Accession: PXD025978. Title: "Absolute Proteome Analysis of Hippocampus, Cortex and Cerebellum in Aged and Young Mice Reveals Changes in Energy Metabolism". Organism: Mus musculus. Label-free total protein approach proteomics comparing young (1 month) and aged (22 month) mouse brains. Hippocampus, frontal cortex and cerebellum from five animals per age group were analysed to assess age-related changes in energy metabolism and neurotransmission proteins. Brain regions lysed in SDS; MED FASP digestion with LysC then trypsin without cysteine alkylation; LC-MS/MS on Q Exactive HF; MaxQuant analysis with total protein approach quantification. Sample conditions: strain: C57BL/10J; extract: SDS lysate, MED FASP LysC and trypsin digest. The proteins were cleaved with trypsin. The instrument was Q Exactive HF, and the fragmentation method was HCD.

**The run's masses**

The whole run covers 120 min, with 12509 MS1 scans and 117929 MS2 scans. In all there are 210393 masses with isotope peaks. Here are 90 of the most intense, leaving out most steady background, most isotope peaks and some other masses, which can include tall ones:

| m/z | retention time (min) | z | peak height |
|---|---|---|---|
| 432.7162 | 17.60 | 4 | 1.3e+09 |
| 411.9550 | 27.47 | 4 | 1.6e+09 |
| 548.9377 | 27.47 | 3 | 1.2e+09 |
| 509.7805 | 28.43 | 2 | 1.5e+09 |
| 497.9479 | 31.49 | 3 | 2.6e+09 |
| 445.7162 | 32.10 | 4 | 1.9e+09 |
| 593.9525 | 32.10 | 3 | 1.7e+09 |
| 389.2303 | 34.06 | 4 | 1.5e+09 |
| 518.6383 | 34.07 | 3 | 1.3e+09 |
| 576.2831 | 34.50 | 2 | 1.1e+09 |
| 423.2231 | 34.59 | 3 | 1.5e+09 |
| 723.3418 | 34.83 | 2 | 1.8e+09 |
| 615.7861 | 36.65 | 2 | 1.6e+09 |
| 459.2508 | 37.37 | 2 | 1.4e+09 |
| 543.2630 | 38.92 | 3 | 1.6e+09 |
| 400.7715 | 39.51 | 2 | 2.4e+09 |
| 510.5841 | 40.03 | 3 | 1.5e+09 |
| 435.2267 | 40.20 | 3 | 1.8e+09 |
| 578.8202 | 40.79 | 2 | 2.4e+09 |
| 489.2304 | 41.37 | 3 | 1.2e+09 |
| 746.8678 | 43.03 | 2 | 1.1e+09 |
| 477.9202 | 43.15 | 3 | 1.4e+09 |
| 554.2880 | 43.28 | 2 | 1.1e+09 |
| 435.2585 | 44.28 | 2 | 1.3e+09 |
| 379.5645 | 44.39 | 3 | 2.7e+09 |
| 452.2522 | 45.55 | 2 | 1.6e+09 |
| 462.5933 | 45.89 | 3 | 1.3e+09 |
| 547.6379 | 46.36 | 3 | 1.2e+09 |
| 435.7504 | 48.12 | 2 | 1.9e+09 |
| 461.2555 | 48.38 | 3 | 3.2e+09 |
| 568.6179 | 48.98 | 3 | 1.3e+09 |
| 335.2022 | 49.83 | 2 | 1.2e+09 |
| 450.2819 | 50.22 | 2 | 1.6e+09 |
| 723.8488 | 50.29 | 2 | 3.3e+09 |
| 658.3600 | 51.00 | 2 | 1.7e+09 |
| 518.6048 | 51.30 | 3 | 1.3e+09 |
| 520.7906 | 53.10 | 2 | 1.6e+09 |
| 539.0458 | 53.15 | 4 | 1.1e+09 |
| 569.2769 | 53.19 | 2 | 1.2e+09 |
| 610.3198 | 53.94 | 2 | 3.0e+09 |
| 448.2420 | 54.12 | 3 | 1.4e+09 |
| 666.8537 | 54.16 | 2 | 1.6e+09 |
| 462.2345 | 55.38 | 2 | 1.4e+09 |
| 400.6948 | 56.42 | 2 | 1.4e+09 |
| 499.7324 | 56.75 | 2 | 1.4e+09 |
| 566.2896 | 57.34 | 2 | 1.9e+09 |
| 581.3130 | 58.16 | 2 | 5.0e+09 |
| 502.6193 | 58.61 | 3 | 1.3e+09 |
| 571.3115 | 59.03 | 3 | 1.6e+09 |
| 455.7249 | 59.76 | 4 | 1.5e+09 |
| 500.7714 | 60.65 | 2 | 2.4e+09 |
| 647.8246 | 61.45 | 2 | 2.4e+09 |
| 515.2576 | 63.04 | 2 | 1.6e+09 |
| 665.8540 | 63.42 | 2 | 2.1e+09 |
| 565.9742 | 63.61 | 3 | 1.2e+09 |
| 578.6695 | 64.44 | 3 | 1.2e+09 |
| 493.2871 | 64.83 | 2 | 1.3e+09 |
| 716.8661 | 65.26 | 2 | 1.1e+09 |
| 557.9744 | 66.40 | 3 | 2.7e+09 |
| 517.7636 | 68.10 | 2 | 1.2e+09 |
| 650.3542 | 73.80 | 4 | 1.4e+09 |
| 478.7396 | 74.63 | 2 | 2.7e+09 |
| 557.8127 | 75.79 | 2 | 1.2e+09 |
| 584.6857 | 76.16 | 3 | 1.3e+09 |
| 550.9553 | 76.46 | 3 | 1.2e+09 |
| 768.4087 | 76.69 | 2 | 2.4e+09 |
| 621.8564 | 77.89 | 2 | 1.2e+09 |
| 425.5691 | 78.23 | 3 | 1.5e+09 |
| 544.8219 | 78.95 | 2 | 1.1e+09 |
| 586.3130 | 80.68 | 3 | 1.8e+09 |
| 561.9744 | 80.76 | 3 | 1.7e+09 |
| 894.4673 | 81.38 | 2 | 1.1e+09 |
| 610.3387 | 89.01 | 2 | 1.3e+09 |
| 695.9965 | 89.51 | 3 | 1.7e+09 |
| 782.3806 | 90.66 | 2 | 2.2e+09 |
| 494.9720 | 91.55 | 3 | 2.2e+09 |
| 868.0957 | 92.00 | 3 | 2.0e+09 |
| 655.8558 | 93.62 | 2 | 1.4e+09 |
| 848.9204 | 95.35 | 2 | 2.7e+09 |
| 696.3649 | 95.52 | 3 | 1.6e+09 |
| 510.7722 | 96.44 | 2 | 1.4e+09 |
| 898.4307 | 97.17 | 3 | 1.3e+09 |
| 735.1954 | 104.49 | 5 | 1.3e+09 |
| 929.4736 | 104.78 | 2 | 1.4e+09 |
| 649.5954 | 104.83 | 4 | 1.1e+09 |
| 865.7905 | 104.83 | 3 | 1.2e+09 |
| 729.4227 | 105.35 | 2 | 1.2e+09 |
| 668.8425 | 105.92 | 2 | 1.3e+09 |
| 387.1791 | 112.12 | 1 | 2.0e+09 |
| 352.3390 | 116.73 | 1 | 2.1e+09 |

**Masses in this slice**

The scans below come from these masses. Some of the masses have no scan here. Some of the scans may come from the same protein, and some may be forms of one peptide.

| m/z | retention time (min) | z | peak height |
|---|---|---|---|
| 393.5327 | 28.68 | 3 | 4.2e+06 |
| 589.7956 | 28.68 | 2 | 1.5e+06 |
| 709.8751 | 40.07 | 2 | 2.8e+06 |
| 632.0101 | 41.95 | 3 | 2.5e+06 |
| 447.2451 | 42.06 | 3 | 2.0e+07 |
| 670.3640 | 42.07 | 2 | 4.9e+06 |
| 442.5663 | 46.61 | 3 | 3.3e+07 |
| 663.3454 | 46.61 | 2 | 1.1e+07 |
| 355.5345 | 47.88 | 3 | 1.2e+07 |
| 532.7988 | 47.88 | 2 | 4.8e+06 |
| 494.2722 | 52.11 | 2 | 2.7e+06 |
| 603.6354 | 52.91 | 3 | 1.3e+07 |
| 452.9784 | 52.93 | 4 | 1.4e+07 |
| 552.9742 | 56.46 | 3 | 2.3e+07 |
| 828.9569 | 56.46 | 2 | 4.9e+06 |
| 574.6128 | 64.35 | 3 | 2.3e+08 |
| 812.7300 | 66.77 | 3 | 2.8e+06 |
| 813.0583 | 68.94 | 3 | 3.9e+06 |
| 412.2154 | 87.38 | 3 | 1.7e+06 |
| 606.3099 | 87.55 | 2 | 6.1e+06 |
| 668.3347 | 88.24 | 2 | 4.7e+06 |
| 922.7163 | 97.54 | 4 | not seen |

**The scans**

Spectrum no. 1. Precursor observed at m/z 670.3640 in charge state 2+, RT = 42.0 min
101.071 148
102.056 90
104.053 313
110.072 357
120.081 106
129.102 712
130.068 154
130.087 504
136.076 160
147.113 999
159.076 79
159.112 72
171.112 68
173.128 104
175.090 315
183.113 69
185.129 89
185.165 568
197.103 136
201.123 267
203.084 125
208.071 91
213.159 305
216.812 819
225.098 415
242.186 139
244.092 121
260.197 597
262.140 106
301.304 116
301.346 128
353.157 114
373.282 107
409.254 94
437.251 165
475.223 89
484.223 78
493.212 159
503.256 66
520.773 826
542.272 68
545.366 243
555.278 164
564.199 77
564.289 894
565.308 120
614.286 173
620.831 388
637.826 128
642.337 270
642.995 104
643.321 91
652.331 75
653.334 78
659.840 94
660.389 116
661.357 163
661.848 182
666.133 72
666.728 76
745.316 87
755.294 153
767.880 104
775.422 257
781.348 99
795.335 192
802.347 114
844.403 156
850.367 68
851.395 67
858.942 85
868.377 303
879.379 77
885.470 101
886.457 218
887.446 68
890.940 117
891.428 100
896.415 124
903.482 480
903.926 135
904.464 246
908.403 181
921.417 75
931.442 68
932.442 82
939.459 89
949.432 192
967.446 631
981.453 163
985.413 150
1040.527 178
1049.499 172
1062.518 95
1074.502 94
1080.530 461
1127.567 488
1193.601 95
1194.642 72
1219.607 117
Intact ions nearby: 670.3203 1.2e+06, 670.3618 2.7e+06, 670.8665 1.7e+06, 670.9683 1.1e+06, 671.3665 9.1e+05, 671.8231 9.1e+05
Leading candidate: VLSHQDDTALLK, 99%
Protein: Cullin-5 (Cul5, Q9D5V5)
Peak identities: imm(Q) at 101.071, imm(H) at 110.072, y1-H2O at 129.102, y1-NH3 at 130.087, y1 at 147.113, internal-LS-CO at 173.128, internal-LS-H2O at 183.113, internal-AL at 185.129, a2 at 185.165, internal-SH-CO at 197.103, internal-LS at 201.123, b2 at 213.159, internal-SH at 225.098, y2-H2O at 242.186, internal-QD at 244.092, y2 at 260.197, internal-SHQ at 353.157, y3 at 373.282, a4 at 409.254, b4 at 437.251, b9-H2O^2 at 475.223, b9^2 at 484.223, y9^2 at 520.773, y5 at 545.366, y10-H2O^2 at 555.278, y10^2 at 564.289, b5 at 565.308, y11^2 at 620.831, y6 at 660.389, prec-H2O^2 at 661.357, prec-NH3^2 at 661.848, y7 at 775.422, b8-NH3 at 879.379, y8-H2O at 885.470, y8-NH3 at 886.457, b8 at 896.415, y8 at 903.482, a9 at 939.459, b9-H2O at 949.432, b9 at 967.446, y9 at 1040.527, b10-H2O at 1062.518, b10 at 1080.530, y10 at 1127.567, b11 at 1193.601

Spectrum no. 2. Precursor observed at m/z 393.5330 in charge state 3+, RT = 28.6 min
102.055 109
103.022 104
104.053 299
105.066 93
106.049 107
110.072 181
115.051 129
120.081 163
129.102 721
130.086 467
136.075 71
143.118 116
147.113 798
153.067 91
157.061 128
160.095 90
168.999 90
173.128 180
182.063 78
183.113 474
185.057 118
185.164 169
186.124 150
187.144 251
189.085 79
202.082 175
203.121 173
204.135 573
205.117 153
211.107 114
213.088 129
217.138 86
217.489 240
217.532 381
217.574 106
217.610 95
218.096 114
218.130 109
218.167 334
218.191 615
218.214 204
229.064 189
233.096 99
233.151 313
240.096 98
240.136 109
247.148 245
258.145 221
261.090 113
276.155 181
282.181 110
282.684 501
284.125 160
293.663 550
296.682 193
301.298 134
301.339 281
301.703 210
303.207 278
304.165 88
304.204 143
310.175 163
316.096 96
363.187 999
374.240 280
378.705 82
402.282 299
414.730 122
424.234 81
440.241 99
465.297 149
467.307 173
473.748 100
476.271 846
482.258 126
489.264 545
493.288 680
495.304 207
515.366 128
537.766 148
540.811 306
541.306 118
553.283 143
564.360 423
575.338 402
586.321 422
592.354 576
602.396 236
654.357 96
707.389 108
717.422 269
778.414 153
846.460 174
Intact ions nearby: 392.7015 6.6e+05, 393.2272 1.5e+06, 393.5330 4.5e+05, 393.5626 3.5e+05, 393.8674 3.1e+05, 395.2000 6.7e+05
Leading candidate: SNMEDSIVRK, 99%
Protein: Cullin-5 (Cul5, Q9D5V5)
Peak identities: imm(E) at 102.055, imm(M) at 104.053, y1-H2O at 129.102, y1-NH3 at 130.086, y1 at 147.113, b2-NH3 at 185.057, b2 at 202.082, y5^2 at 301.703, b3-NH3 at 316.096, y3 at 402.282, y7-H2O^2 at 414.730, y8^2 at 489.264, y4 at 515.366, y9-NH3^2 at 537.766, y5 at 602.396, y6 at 717.422, y7 at 846.460

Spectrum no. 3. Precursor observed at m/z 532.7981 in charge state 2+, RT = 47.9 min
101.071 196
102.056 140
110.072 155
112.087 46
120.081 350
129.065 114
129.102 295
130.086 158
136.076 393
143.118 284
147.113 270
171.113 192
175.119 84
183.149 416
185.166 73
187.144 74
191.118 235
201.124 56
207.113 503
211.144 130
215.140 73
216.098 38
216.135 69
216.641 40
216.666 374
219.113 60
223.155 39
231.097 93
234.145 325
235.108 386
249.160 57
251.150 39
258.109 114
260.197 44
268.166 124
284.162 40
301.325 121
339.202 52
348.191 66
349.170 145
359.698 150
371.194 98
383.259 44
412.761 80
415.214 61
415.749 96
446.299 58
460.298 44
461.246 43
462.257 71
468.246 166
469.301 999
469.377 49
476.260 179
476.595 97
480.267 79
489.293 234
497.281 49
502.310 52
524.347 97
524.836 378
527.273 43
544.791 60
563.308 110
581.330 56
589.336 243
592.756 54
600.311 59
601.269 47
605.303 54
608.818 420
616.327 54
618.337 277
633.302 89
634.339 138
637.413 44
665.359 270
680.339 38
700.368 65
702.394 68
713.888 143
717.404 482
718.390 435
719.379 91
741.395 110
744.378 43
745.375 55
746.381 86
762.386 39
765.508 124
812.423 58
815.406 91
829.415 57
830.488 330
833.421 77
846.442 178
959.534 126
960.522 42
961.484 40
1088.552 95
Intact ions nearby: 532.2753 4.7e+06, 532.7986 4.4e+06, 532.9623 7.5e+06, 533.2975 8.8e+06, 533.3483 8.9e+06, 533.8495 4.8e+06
Leading candidate: AYIVEWRK, 99%
Protein: Cullin-5 (Cul5, Q9D5V5)
Peak identities: imm(E) at 102.056, imm(R-NH3) at 112.087, y1-H2O at 129.102, y1-NH3 at 130.086, imm(Y) at 136.076, y1 at 147.113, a2 at 207.113, b2 at 235.108, b3 at 348.191, y6^2 at 415.749, y3 at 489.293, y7^2 at 497.281, y4 at 618.337, y5 at 717.404, b6-H2O at 744.378, b6 at 762.386, y6 at 830.488
Likely co-fragmented peptide: AFERELSQATIDSK (3+), giving b2 at 219.113, y2 at 234.145, y3 at 349.170, y4 at 462.257, y5 at 563.308, b5 at 633.302, y6 at 634.339, b6 at 746.381, b7 at 833.421

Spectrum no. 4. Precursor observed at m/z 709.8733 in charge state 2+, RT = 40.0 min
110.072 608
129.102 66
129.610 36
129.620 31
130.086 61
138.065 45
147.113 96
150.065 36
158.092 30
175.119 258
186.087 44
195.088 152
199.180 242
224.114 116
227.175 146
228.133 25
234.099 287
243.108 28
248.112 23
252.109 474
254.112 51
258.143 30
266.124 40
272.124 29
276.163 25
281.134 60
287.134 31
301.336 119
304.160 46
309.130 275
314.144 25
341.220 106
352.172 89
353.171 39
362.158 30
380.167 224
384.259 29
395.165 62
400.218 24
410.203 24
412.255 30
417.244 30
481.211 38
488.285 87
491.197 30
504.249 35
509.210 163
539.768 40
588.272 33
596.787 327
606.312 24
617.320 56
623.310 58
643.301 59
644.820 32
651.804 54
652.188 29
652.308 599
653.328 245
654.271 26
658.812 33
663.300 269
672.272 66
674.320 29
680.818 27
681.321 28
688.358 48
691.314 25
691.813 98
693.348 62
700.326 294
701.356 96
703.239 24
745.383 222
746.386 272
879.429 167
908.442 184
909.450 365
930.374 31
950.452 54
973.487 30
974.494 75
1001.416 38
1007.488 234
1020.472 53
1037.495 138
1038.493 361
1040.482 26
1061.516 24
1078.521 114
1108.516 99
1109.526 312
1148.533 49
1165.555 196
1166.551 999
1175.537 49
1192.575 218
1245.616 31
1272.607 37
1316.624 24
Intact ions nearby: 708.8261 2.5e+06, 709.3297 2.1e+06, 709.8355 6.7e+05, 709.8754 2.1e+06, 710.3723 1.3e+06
Leading candidate: ILNAGAWSRSSEK, 99%
Protein: Cullin-5 (Cul5, Q9D5V5)
Peak identities: y1-H2O at 129.102, y1-NH3 at 130.086, y1 at 147.113, a2 at 199.180, b2 at 227.175, internal-NAG at 243.108, y2-H2O at 258.143, internal-NAGA at 314.144, b3 at 341.220, a4 at 384.259, b4 at 412.255, y9^2 at 504.249, y10^2 at 539.768, y11-NH3^2 at 588.272, y11^2 at 596.787, y5 at 606.312, y12-NH3^2 at 644.820, y12^2 at 653.328, y6 at 693.348, prec-NH3^2 at 701.356, y7 at 879.429, y9 at 1007.488, y10 at 1078.521, y11-NH3 at 1175.537, y11 at 1192.575

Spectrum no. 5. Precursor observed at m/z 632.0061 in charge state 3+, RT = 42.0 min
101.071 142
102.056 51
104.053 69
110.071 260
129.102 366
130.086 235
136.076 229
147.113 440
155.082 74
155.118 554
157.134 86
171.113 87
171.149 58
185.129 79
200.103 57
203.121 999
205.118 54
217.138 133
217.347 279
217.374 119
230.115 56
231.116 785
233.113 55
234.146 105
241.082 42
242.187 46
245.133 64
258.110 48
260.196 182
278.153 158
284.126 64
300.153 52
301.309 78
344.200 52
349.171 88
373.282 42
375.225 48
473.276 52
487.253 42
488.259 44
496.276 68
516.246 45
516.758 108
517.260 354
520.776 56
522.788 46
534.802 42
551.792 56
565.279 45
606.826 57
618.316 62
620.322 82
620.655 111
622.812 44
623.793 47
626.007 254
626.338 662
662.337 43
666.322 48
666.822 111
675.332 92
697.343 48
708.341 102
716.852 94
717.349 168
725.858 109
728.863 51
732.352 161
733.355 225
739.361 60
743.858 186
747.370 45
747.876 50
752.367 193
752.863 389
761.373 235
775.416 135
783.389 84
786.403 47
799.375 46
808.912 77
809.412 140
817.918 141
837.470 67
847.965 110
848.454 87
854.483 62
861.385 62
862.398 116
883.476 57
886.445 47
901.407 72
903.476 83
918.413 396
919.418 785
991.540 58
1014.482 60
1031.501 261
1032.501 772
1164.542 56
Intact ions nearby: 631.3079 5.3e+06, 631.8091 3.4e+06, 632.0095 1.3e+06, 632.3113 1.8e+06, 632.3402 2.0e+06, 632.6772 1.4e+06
Against scan 1, the neutral mass is about 554.28 Da heavier. The peaks in common include scan 1's y1, y2, y3, y7, y8 and y9^2. Shifted by that mass, divided by the ion's charge: that scan's b4 to 991.540 (b9 here), b9^2 to 761.373 (b14^2 here).
Leading candidate: QAQARVLSHQDDTALLK, 90%
Protein: Cullin-5 (Cul5, Q9D5V5)
Peak identities: a1 at 101.071, imm(H) at 110.071, y1-H2O at 129.102, y1-NH3 at 130.086, y1 at 147.113, b2 at 200.103, y2-H2O at 242.187, y2 at 260.196, b5^2 at 278.153, y3 at 373.282, b7-H2O^2 at 375.225, b9^2 at 496.276, y9^2 at 520.776, b10-NH3^2 at 551.792, prec-H2O^3 at 626.007, prec-NH3^3 at 626.338, b12-H2O^2 at 666.322, b12-NH3^2 at 666.822, b12^2 at 675.332, b13-H2O^2 at 716.852, b13-NH3^2 at 717.349, b13^2 at 725.858, b14-H2O^2 at 752.367, b14-NH3^2 at 752.863, b14^2 at 761.373, y7 at 775.416, b15-H2O^2 at 808.912, b15-NH3^2 at 809.412, b15^2 at 817.918, b8-NH3 at 837.470, y15^2 at 847.965, b8 at 854.483, y16^2 at 883.476, y8-NH3 at 886.445, y8 at 903.476, b9 at 991.540

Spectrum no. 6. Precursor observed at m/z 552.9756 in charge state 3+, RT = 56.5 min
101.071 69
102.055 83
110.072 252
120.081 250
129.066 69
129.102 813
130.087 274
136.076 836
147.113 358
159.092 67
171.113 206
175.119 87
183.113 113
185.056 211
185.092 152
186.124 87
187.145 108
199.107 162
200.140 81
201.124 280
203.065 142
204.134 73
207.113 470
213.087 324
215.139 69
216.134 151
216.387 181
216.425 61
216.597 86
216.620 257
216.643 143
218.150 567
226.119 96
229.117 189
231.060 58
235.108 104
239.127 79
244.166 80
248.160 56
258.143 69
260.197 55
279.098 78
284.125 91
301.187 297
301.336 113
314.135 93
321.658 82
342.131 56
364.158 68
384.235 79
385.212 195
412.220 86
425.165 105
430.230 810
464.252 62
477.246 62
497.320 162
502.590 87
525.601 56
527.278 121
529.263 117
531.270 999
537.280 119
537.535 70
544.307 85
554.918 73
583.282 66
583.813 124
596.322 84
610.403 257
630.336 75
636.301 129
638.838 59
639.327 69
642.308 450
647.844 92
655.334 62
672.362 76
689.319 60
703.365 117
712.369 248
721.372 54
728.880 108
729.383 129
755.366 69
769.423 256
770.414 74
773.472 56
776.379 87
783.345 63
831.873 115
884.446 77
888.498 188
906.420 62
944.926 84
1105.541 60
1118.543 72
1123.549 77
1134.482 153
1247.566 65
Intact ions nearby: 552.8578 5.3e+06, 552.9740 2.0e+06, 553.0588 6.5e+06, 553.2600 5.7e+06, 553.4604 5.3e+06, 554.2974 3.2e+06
Leading candidate: RQVLLYDPQVNSPK, 99%
Protein: Cullin-5 (Cul5, Q9D5V5)
Peak identities: imm(Q) at 101.071, y1-H2O at 129.102, y1-NH3 at 130.087, imm(Y) at 136.076, y1 at 147.113, y2 at 244.166, b3 at 384.235, y7^2 at 385.212, b4 at 497.320, y5-NH3 at 527.278, y5 at 544.307, b5 at 610.403, y6-NH3 at 655.334, y6 at 672.362, y7 at 769.423, b6 at 773.472, y8 at 884.446, b7 at 888.498

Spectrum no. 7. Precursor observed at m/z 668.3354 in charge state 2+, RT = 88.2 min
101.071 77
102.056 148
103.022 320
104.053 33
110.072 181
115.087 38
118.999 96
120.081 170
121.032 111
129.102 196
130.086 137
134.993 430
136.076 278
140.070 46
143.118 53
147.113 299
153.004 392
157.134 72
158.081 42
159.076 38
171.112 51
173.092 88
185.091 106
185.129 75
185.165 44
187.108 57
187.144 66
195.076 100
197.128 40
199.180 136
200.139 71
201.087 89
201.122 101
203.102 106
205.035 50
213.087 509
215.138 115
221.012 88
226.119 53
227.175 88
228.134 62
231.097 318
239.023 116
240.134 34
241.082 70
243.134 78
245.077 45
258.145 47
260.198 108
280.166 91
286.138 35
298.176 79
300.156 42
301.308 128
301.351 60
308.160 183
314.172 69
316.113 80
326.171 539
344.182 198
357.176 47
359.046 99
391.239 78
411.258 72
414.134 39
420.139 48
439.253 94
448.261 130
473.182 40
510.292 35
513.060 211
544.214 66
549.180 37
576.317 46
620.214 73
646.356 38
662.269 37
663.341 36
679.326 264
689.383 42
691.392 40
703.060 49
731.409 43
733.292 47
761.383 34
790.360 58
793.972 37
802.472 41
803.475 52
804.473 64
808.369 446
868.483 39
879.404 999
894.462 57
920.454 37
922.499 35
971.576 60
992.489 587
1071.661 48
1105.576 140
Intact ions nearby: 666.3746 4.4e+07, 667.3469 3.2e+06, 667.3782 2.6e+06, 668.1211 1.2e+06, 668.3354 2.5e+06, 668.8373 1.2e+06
Leading candidate: ETILAECQGMIK, 99%
Protein: Cullin-5 (Cul5, Q9D5V5)
Peak identities: imm(Q) at 101.071, a1 at 102.056, imm(M) at 104.053, y1-H2O at 129.102, y1-NH3 at 130.086, y1 at 147.113, internal-LA-CO at 157.134, internal-AE-CO at 173.092, internal-LA at 185.129, internal-TI-CO at 187.144, internal-TI-H2O at 197.128, internal-IL-CO at 199.180, internal-AE at 201.087, a2 at 203.102, b2-H2O at 213.087, internal-TI at 215.138, internal-IL at 227.175, b2 at 231.097, y2 at 260.198, internal-LAE at 314.172, b3-H2O at 326.171, b3 at 344.182, y3 at 391.239, internal-CQGM at 420.139, b4-H2O at 439.253, y4 at 448.261, b5-H2O at 510.292, y5 at 576.317, y6 at 679.326, y7-H2O at 790.360, y7 at 808.369, y8 at 879.404, y9 at 992.489, y10 at 1105.576

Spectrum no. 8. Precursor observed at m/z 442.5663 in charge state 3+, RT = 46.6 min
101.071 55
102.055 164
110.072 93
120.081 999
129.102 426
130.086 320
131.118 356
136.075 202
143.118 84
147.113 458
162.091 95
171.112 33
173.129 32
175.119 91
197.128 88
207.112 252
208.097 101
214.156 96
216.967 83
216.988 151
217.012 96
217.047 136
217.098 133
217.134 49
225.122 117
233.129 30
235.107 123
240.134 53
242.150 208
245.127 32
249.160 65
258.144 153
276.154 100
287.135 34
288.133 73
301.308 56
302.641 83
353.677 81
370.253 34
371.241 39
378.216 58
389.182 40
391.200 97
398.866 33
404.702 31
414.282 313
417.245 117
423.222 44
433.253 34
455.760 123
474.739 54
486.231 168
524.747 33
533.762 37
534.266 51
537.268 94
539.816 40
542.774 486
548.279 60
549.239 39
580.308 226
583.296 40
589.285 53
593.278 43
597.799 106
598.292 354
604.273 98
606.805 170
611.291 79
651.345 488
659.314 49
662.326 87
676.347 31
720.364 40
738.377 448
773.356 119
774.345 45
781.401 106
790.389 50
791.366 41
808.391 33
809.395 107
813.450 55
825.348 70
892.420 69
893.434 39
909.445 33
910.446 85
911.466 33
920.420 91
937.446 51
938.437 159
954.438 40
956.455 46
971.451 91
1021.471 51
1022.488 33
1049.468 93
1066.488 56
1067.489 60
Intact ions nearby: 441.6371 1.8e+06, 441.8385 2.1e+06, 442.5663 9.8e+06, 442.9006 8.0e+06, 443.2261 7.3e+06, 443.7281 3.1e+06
Leading candidate: LQIYRDNFEK, 99%
Protein: Cullin-5 (Cul5, Q9D5V5)
Peak identities: imm(Q) at 101.071, imm(E) at 102.055, imm(F) at 120.081, y1-H2O at 129.102, y1-NH3 at 130.086, imm(Y) at 136.075, y1 at 147.113, a2 at 214.156, b2-NH3 at 225.122, b2 at 242.150, y2-H2O at 258.144, y2 at 276.154, y6^2 at 404.702, y3 at 423.222, internal-IYR at 433.253, y7^2 at 486.231, y8-H2O^2 at 533.762, y8-NH3^2 at 534.266, y4 at 537.268, y8^2 at 542.774, internal-IYRD at 548.279, internal-YRDN at 549.239, y9-H2O^2 at 597.799, y9-NH3^2 at 598.292, y9^2 at 606.805, y6-H2O at 790.389, y6-NH3 at 791.366, y6 at 808.391, y7-NH3 at 954.438, y7 at 971.451

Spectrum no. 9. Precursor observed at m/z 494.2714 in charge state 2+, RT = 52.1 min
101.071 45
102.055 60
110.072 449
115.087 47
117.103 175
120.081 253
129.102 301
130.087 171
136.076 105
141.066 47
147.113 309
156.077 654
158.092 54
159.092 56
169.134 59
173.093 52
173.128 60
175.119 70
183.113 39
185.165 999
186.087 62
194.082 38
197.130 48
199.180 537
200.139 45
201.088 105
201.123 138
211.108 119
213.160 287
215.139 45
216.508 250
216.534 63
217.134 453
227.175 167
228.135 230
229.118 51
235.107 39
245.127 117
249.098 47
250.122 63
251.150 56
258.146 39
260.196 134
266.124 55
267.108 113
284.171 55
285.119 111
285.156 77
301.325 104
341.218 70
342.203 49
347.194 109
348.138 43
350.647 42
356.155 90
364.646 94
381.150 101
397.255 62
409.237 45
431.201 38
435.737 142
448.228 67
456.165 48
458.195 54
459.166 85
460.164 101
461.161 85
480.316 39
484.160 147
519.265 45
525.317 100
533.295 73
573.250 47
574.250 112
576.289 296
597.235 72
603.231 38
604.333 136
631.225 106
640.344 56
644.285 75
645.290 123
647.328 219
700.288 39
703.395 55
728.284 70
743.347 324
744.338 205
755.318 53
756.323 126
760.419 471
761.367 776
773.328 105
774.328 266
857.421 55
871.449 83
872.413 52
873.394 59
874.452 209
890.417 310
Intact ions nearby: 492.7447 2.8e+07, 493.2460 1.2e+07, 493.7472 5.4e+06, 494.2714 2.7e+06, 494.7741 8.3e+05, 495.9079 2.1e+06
Relative to scan 4, the neutral mass is about 431.20 Da lighter. The peaks in common include that scan's b2 and b3. Moved by the same mass: that scan's y7 to 448.228 (y3 here), y9 to 576.289 (y5 here), y10 to 647.328 (y6 here), y11 to 761.367 (y7 here).
Leading candidate: ILNAGAWSR, 99%
Protein: Cullin-5 (Cul5, Q9D5V5)
Peak identities: y1-NH3 at 158.092, imm(W) at 159.092, y1 at 175.119, a2 at 199.180, b2 at 227.175, y2-NH3 at 245.127, b3 at 341.218, y3-NH3 at 431.201, y3 at 448.228, y4 at 519.265, y5 at 576.289, y6 at 647.328, y7-NH3 at 744.338, y7 at 761.367, y8-NH3 at 857.421, y8 at 874.452

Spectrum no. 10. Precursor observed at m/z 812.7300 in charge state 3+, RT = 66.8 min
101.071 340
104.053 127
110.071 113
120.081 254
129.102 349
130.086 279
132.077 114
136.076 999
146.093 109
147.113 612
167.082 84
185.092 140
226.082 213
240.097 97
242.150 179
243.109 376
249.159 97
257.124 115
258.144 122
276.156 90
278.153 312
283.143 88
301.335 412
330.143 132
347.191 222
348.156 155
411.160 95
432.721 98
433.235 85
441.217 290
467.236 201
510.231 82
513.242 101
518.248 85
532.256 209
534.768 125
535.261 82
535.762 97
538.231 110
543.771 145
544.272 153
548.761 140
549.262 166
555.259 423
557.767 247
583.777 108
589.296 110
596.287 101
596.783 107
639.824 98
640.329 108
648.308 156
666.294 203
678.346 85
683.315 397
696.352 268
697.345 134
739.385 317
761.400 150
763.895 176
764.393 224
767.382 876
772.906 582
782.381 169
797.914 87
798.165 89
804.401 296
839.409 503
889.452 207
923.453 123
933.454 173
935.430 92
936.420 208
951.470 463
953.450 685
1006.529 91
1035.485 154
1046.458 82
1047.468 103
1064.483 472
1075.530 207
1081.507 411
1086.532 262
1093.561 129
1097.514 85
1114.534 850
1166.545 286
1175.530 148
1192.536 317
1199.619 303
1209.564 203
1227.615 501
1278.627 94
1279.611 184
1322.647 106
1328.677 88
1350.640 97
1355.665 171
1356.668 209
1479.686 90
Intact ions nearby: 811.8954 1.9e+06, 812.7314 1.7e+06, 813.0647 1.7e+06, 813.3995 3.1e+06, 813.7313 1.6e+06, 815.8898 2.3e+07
Leading candidate: FYRTQAPSYLQQNGVQNYMK, 99%
Protein: Cullin-5 (Cul5, Q9D5V5)
Peak identities: imm(Q) at 101.071, imm(M) at 104.053, imm(F) at 120.081, y1-H2O at 129.102, y1-NH3 at 130.086, imm(Y) at 136.076, y1 at 147.113, internal-PS-H2O at 167.082, internal-PS at 185.092, internal-LQ at 242.150, internal-QN at 243.109, internal-QQ at 257.124, y2 at 278.153, a2 at 283.143, internal-PSY-H2O at 330.143, internal-PSY at 348.156, b7^2 at 432.721, y3 at 441.217, b3 at 467.236, y4-NH3 at 538.231, b9-H2O^2 at 548.761, b9-NH3^2 at 549.262, y4 at 555.259, b9^2 at 557.767, internal-PSYLQ at 589.296, y5-NH3 at 666.294, b11^2 at 678.346, y5 at 683.315, b5 at 696.352, a6 at 739.385, b6 at 767.382, y6 at 782.381, y7 at 839.409, b8-H2O at 933.454, y8-NH3 at 936.420, b8 at 951.470, y8 at 953.450, y9-NH3 at 1064.483, y9 at 1081.507, a9 at 1086.532, b9-NH3 at 1097.514, b9 at 1114.534, y10-NH3 at 1192.536, a10 at 1199.619, y10 at 1209.564, b10 at 1227.615, y11 at 1322.647, b11 at 1355.665, b11 13C at 1356.668

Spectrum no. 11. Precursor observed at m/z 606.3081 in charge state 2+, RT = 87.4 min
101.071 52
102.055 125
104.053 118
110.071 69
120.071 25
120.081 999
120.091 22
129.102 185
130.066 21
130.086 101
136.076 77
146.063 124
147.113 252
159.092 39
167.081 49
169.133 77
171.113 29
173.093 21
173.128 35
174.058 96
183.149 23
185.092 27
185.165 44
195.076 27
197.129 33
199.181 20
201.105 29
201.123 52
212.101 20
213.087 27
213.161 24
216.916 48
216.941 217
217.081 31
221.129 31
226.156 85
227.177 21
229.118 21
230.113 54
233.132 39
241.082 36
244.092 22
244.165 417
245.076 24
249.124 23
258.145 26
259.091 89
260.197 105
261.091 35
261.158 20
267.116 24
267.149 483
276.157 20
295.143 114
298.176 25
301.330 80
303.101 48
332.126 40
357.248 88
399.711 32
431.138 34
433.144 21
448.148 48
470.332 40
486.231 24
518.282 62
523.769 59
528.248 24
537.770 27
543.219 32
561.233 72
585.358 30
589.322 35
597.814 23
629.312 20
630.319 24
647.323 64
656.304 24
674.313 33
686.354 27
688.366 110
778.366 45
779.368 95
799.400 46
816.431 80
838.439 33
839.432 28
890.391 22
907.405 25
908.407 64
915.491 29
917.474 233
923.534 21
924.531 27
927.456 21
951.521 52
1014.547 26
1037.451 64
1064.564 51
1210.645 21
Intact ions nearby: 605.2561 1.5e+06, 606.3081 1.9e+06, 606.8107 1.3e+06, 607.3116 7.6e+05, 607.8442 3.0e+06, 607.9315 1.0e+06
Leading candidate: FFTQCDILPK, 99%
Protein: Cullin-5 (Cul5, Q9D5V5)
Peak identities: imm(Q) at 101.071, imm(F) at 120.081, y1-H2O at 129.102, y1-NH3 at 130.086, y1 at 147.113, internal-IL-CO at 199.181, internal-DI-CO at 201.123, internal-TQ-H2O at 212.101, internal-FT-CO at 221.129, y2-H2O at 226.156, internal-IL at 227.177, internal-DI at 229.118, internal-TQ at 230.113, y2 at 244.165, internal-FT at 249.124, a2 at 267.149, b2 at 295.143, internal-CDI at 332.126, y3 at 357.248, y7-H2O^2 at 399.711, internal-TQCD at 448.148, y4 at 470.332, y9-H2O^2 at 523.769, y5 at 585.358, y6 at 688.366, y7-NH3 at 799.400, y7 at 816.431, y8 at 917.474

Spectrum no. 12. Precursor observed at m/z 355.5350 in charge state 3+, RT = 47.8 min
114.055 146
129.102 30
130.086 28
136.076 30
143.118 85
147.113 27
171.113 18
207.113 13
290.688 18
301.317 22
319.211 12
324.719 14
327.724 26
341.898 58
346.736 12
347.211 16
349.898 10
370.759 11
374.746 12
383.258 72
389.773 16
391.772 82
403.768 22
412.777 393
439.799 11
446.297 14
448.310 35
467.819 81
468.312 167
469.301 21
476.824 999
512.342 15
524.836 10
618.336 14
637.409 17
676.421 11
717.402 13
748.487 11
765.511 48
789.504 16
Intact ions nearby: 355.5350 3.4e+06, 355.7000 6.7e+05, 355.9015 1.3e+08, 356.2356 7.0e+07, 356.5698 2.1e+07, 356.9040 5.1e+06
The same neutral mass as scan 3, in a different charge state and at about the same time. Recurring here: scan 3's y1, y4 and y5.
Leading candidate: AYIVEWRK, 90%
Protein: Cullin-5 (Cul5, Q9D5V5)
Peak identities: y1-H2O at 129.102, y1-NH3 at 130.086, imm(Y) at 136.076, y1 at 147.113, a2 at 207.113, y4 at 618.336, y5 at 717.402

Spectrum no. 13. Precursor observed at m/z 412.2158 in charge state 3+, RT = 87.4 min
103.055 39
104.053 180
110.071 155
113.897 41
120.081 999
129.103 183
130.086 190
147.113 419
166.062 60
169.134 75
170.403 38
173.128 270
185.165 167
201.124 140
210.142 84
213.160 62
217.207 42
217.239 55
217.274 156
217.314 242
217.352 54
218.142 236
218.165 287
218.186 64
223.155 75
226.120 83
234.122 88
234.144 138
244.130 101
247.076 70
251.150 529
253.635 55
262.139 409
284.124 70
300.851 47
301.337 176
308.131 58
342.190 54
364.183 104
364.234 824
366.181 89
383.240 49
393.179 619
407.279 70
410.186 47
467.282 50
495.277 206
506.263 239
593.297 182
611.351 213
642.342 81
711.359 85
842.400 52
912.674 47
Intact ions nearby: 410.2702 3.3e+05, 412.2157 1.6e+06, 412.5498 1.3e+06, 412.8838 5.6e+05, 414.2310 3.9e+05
Leading candidate: LHLMFSLMDK, 99%
Protein: Cullin-5 (Cul5, Q9D5V5)
Peak identities: imm(M) at 104.053, imm(H) at 110.071, imm(F) at 120.081, y1-H2O at 129.103, y1-NH3 at 130.086, y1 at 147.113, internal-SL-CO at 173.128, internal-SL at 201.124, a2 at 223.155, y2-H2O at 244.130, internal-MD at 247.076, b2 at 251.150, y4^2 at 253.635, y2 at 262.139, b3 at 364.234, y3 at 393.179, a4 at 467.282, b4 at 495.277, y4 at 506.263, y5 at 593.297, b5 at 642.342, b6-H2O at 711.359

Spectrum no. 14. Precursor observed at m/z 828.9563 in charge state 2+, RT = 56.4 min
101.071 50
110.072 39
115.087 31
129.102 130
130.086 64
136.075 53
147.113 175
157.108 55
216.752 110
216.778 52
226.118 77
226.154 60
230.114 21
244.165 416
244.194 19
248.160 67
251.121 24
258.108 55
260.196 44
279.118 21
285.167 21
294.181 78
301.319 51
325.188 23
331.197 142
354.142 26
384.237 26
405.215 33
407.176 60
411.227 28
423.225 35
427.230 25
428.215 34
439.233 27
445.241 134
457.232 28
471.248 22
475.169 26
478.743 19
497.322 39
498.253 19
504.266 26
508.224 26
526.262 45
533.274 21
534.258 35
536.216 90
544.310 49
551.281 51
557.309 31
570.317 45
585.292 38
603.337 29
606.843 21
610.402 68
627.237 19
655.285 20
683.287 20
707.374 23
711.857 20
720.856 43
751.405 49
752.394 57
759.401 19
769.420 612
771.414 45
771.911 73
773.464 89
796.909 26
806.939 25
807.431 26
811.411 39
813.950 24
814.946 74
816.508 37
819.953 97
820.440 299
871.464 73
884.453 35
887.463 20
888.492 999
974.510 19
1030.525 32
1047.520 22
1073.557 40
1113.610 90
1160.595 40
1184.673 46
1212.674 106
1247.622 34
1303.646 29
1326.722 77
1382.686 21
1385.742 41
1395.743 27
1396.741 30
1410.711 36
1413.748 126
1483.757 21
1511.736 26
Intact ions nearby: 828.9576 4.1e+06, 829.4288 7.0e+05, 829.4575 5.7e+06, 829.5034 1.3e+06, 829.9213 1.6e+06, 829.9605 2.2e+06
Same neutral mass as scan 6, at another charge and at about the same time. The peaks in common include that scan's b5, b6, b7, y1, y2, y5, y7 and y8.
Leading candidate: RQVLLYDPQVNSPK, 99%
Protein: Cullin-5 (Cul5, Q9D5V5)
Peak identities: imm(Q) at 101.071, y1-H2O at 129.102, y1-NH3 at 130.086, imm(Y) at 136.075, y1 at 147.113, internal-PQ at 226.118, y2-H2O at 226.154, y2 at 244.165, b2 at 285.167, internal-PQV at 325.188, y3 at 331.197, b3 at 384.237, y4-H2O at 427.230, y4-NH3 at 428.215, internal-PQVN at 439.233, y4 at 445.241, b4 at 497.322, internal-PQVNS at 526.262, y5 at 544.310, b9^2 at 557.309, b10^2 at 606.843, b5 at 610.402, b12^2 at 707.374, y7-H2O at 751.405, y7-NH3 at 752.394, y7 at 769.420, b6 at 773.464, prec-H2O^2 at 819.953, prec-NH3^2 at 820.440, b7-NH3 at 871.464, y8 at 884.453, b7 at 888.492, y9 at 1047.520, b9 at 1113.610, y10 at 1160.595, a10 at 1184.673, b10 at 1212.674, b11 at 1326.722, b12-H2O at 1395.743, b12-NH3 at 1396.741, b12 at 1413.748, y13-NH3 at 1483.757

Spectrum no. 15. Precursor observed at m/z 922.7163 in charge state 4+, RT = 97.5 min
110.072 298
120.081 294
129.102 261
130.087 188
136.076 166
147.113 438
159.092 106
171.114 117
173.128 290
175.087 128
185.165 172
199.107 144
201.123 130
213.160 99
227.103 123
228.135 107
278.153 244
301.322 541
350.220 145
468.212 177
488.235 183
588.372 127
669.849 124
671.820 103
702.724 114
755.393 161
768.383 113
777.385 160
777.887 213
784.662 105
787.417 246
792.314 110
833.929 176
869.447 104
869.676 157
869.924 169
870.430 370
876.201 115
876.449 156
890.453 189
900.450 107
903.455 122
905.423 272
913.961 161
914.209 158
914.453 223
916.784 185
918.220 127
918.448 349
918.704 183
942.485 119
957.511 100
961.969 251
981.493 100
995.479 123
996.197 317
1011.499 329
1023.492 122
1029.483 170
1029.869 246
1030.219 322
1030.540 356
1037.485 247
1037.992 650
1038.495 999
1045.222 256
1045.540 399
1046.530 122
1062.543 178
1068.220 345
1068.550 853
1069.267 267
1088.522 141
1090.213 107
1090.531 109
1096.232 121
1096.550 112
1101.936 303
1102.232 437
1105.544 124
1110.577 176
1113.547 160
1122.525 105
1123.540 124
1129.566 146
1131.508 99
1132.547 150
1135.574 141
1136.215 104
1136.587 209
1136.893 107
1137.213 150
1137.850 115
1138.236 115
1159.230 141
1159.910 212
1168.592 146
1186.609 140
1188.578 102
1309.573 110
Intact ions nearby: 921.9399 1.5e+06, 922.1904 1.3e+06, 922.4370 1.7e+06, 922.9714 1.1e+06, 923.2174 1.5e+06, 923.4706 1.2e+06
Leading candidate: LVHAERLGEAFDSQLVIGVRESYVNLCSNPEDK, 90%
Protein: Cullin-5 (Cul5, Q9D5V5)
Peak identities: imm(H) at 110.072, imm(F) at 120.081, y1-H2O at 129.102, y1-NH3 at 130.087, imm(Y) at 136.076, y1 at 147.113, a2 at 185.165, b2 at 213.160, b3 at 350.220, y4 at 488.235, b12^2 at 669.849, b14-H2O^2 at 768.383, b14^2 at 777.385, b14^2 13C at 777.887, y7 at 792.314, b15^2 at 833.929, y31^4 at 869.676, y31^4 13C at 869.924, y16^2 at 905.423, prec-H2O^4 at 918.220, prec-NH3^4 at 918.448, prec-NH3^4 13C at 918.704, y17^2 at 961.969, y18^2 at 1011.499, y30^3 at 1113.547, y31^3 at 1159.230

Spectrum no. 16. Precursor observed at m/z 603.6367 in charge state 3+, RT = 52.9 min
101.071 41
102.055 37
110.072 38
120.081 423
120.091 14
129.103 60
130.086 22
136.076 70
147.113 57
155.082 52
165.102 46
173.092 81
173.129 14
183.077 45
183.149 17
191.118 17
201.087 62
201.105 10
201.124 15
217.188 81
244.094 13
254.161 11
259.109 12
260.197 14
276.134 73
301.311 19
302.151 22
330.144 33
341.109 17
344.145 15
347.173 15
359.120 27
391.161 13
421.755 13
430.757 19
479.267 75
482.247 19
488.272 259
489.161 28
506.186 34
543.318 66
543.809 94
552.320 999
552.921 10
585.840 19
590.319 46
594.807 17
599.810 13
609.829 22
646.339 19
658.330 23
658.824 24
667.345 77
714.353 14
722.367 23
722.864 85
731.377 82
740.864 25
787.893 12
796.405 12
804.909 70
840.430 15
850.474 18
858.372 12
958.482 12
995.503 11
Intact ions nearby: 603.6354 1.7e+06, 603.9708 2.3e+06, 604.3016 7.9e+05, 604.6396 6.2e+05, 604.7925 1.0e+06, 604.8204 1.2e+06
Leading candidate: EAFQDDPRFLTARDK, 99%
Protein: Cullin-5 (Cul5, Q9D5V5)
Peak identities: imm(Q) at 101.071, a1 at 102.055, imm(F) at 120.081, y1-H2O at 129.103, y1-NH3 at 130.086, y1 at 147.113, a2 at 173.092, b2-H2O at 183.077, b2 at 201.087, internal-QD at 244.094, internal-PR at 254.161, internal-FQ at 276.134, b3-H2O at 330.144, internal-AFQ at 347.173, internal-QDD at 359.120, internal-FQD at 391.161, internal-FQDD at 506.186, y9-H2O^2 at 543.318, y9-NH3^2 at 543.809, y9^2 at 552.320, y5 at 590.319, y10^2 at 609.829, y11-NH3^2 at 658.824, y11^2 at 667.345, y12-H2O^2 at 722.367, y12-NH3^2 at 722.864, y12^2 at 731.377, y13-NH3^2 at 796.405, y13^2 at 804.909, y14^2 at 840.430, y7 at 850.474

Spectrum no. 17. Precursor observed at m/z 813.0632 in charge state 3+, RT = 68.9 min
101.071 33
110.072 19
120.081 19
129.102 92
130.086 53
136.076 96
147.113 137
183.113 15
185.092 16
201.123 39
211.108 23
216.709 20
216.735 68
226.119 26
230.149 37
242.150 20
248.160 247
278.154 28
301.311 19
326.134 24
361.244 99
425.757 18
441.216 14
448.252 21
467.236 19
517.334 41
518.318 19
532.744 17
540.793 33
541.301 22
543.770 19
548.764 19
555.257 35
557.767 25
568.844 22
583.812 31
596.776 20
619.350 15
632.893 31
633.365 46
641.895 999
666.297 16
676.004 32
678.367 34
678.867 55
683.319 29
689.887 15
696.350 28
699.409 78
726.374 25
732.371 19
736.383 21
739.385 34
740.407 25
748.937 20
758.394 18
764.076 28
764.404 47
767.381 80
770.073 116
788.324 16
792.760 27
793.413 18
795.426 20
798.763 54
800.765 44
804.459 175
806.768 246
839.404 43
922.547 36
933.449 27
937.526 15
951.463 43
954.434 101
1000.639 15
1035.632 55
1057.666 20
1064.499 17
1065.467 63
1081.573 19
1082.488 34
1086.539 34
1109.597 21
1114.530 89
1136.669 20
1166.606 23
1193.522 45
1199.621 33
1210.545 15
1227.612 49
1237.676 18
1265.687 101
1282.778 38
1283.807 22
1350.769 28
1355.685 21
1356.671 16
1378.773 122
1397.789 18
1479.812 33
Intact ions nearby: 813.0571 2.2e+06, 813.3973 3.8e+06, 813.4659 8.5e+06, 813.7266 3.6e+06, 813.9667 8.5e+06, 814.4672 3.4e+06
Against scan 10, this peptide measures about 1.00 Da heavier. Shared peaks include that scan's b10, b11, y1, y2, y3, y4, y5 and y7. Shifted by that mass: scan 10's y8 to 954.434, y9 to 1082.488, y10 to 1210.545.
Leading candidate: FYRTQAPSYLQQN[Deamidated]GVQNYMK, 90%
Protein: Cullin-5 (Cul5, Q9D5V5)
Peak identities: imm(Q) at 101.071, imm(F) at 120.081, y1-H2O at 129.102, y1-NH3 at 130.086, imm(Y) at 136.076, y1 at 147.113, y2 at 278.154, y3 at 441.216, b3 at 467.236, b9-H2O^2 at 548.764, y4 at 555.257, b9^2 at 557.767, y5-NH3 at 666.297, y5 at 683.319, b5 at 696.350, a6 at 739.385, b6 at 767.381, y7 at 839.404, b8-H2O at 933.449, b8 at 951.463, y8 at 954.434, y9-NH3 at 1065.467, y9 at 1082.488, a9 at 1086.539, b9 at 1114.530, y10-NH3 at 1193.522, a10 at 1199.621, y10 at 1210.545, b10 at 1227.612, b11 at 1355.685

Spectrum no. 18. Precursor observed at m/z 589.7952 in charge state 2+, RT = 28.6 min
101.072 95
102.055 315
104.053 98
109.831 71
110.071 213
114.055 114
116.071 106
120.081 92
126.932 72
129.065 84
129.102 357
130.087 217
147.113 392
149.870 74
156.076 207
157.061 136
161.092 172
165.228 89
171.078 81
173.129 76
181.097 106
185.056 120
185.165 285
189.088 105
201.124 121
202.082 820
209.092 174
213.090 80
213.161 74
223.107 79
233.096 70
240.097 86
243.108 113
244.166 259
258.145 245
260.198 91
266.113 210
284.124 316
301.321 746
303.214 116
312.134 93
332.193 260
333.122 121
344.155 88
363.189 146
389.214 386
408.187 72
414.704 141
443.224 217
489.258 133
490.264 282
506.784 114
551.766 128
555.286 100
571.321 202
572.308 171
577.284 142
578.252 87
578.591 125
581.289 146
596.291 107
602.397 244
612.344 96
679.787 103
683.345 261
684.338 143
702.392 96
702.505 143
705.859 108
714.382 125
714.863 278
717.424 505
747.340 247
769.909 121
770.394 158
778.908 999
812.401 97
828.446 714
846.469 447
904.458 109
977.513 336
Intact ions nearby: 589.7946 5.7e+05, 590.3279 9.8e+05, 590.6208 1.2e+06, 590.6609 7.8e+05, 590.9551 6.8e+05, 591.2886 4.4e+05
Same neutral mass as scan 2, in a different charge state and at about the same time. Recurring here: scan 2's b2, y1, y5, y6, y7 and y8^2.
Leading candidate: SNMEDSIVRK, 99%
Protein: Cullin-5 (Cul5, Q9D5V5)
Peak identities: imm(E) at 102.055, imm(M) at 104.053, y1-H2O at 129.102, y1-NH3 at 130.087, y1 at 147.113, b2-NH3 at 185.056, b2 at 202.082, y2 at 303.214, b3 at 333.122, y8^2 at 489.258, y5 at 602.397, y6 at 717.424, y7 at 846.469, y8 at 977.513

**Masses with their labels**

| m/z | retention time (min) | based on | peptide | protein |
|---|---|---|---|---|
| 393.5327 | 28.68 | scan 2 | SNMEDSIVRK | Cul5 |
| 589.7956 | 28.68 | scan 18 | SNMEDSIVRK | Cul5 |
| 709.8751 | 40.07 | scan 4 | ILNAGAWSRSSEK | Cul5 |
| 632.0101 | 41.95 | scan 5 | QAQARVLSHQDDTALLK | Cul5 |
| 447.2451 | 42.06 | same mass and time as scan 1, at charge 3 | VLSHQDDTALLK | Cul5 |
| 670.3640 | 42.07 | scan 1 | VLSHQDDTALLK | Cul5 |
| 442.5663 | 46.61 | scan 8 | LQIYRDNFEK | Cul5 |
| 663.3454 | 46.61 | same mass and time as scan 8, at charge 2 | LQIYRDNFEK | Cul5 |
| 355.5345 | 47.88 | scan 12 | AYIVEWRK | Cul5 |
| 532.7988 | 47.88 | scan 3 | AYIVEWRK | Cul5 |
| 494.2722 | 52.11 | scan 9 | ILNAGAWSR | Cul5 |
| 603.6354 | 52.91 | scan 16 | EAFQDDPRFLTARDK | Cul5 |
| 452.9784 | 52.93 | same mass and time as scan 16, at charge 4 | EAFQDDPRFLTARDK | Cul5 |
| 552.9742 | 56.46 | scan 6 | RQVLLYDPQVNSPK | Cul5 |
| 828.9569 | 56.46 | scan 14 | RQVLLYDPQVNSPK | Cul5 |
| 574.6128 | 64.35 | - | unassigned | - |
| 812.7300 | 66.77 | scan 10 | FYRTQAPSYLQQNGVQNYMK | Cul5 |
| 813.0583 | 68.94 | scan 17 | FYRTQAPSYLQQN[Deamidated]GVQNYMK | Cul5 |
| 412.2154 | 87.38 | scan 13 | LHLMFSLMDK | Cul5 |
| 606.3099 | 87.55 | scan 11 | FFTQCDILPK | Cul5 |
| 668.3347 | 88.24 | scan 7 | ETILAECQGMIK | Cul5 |
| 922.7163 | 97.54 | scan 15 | LVHAERLGEAFDSQLVIGVRESYVNLCSNPEDK | Cul5 |

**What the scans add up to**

- Scans 1, 2, 3, 4, 5, 6, 7, 8, 9, 10, 11, 12, 13, 14, 15, 16, 17 and 18: 14 peptides of Cullin-5 (Cul5, Q9D5V5). These scans cover residues 75-109, 128-137, 162-204, 213-232, 275-286, 293-302, 357-371, 530-542 and 645-658 of its 780 residues.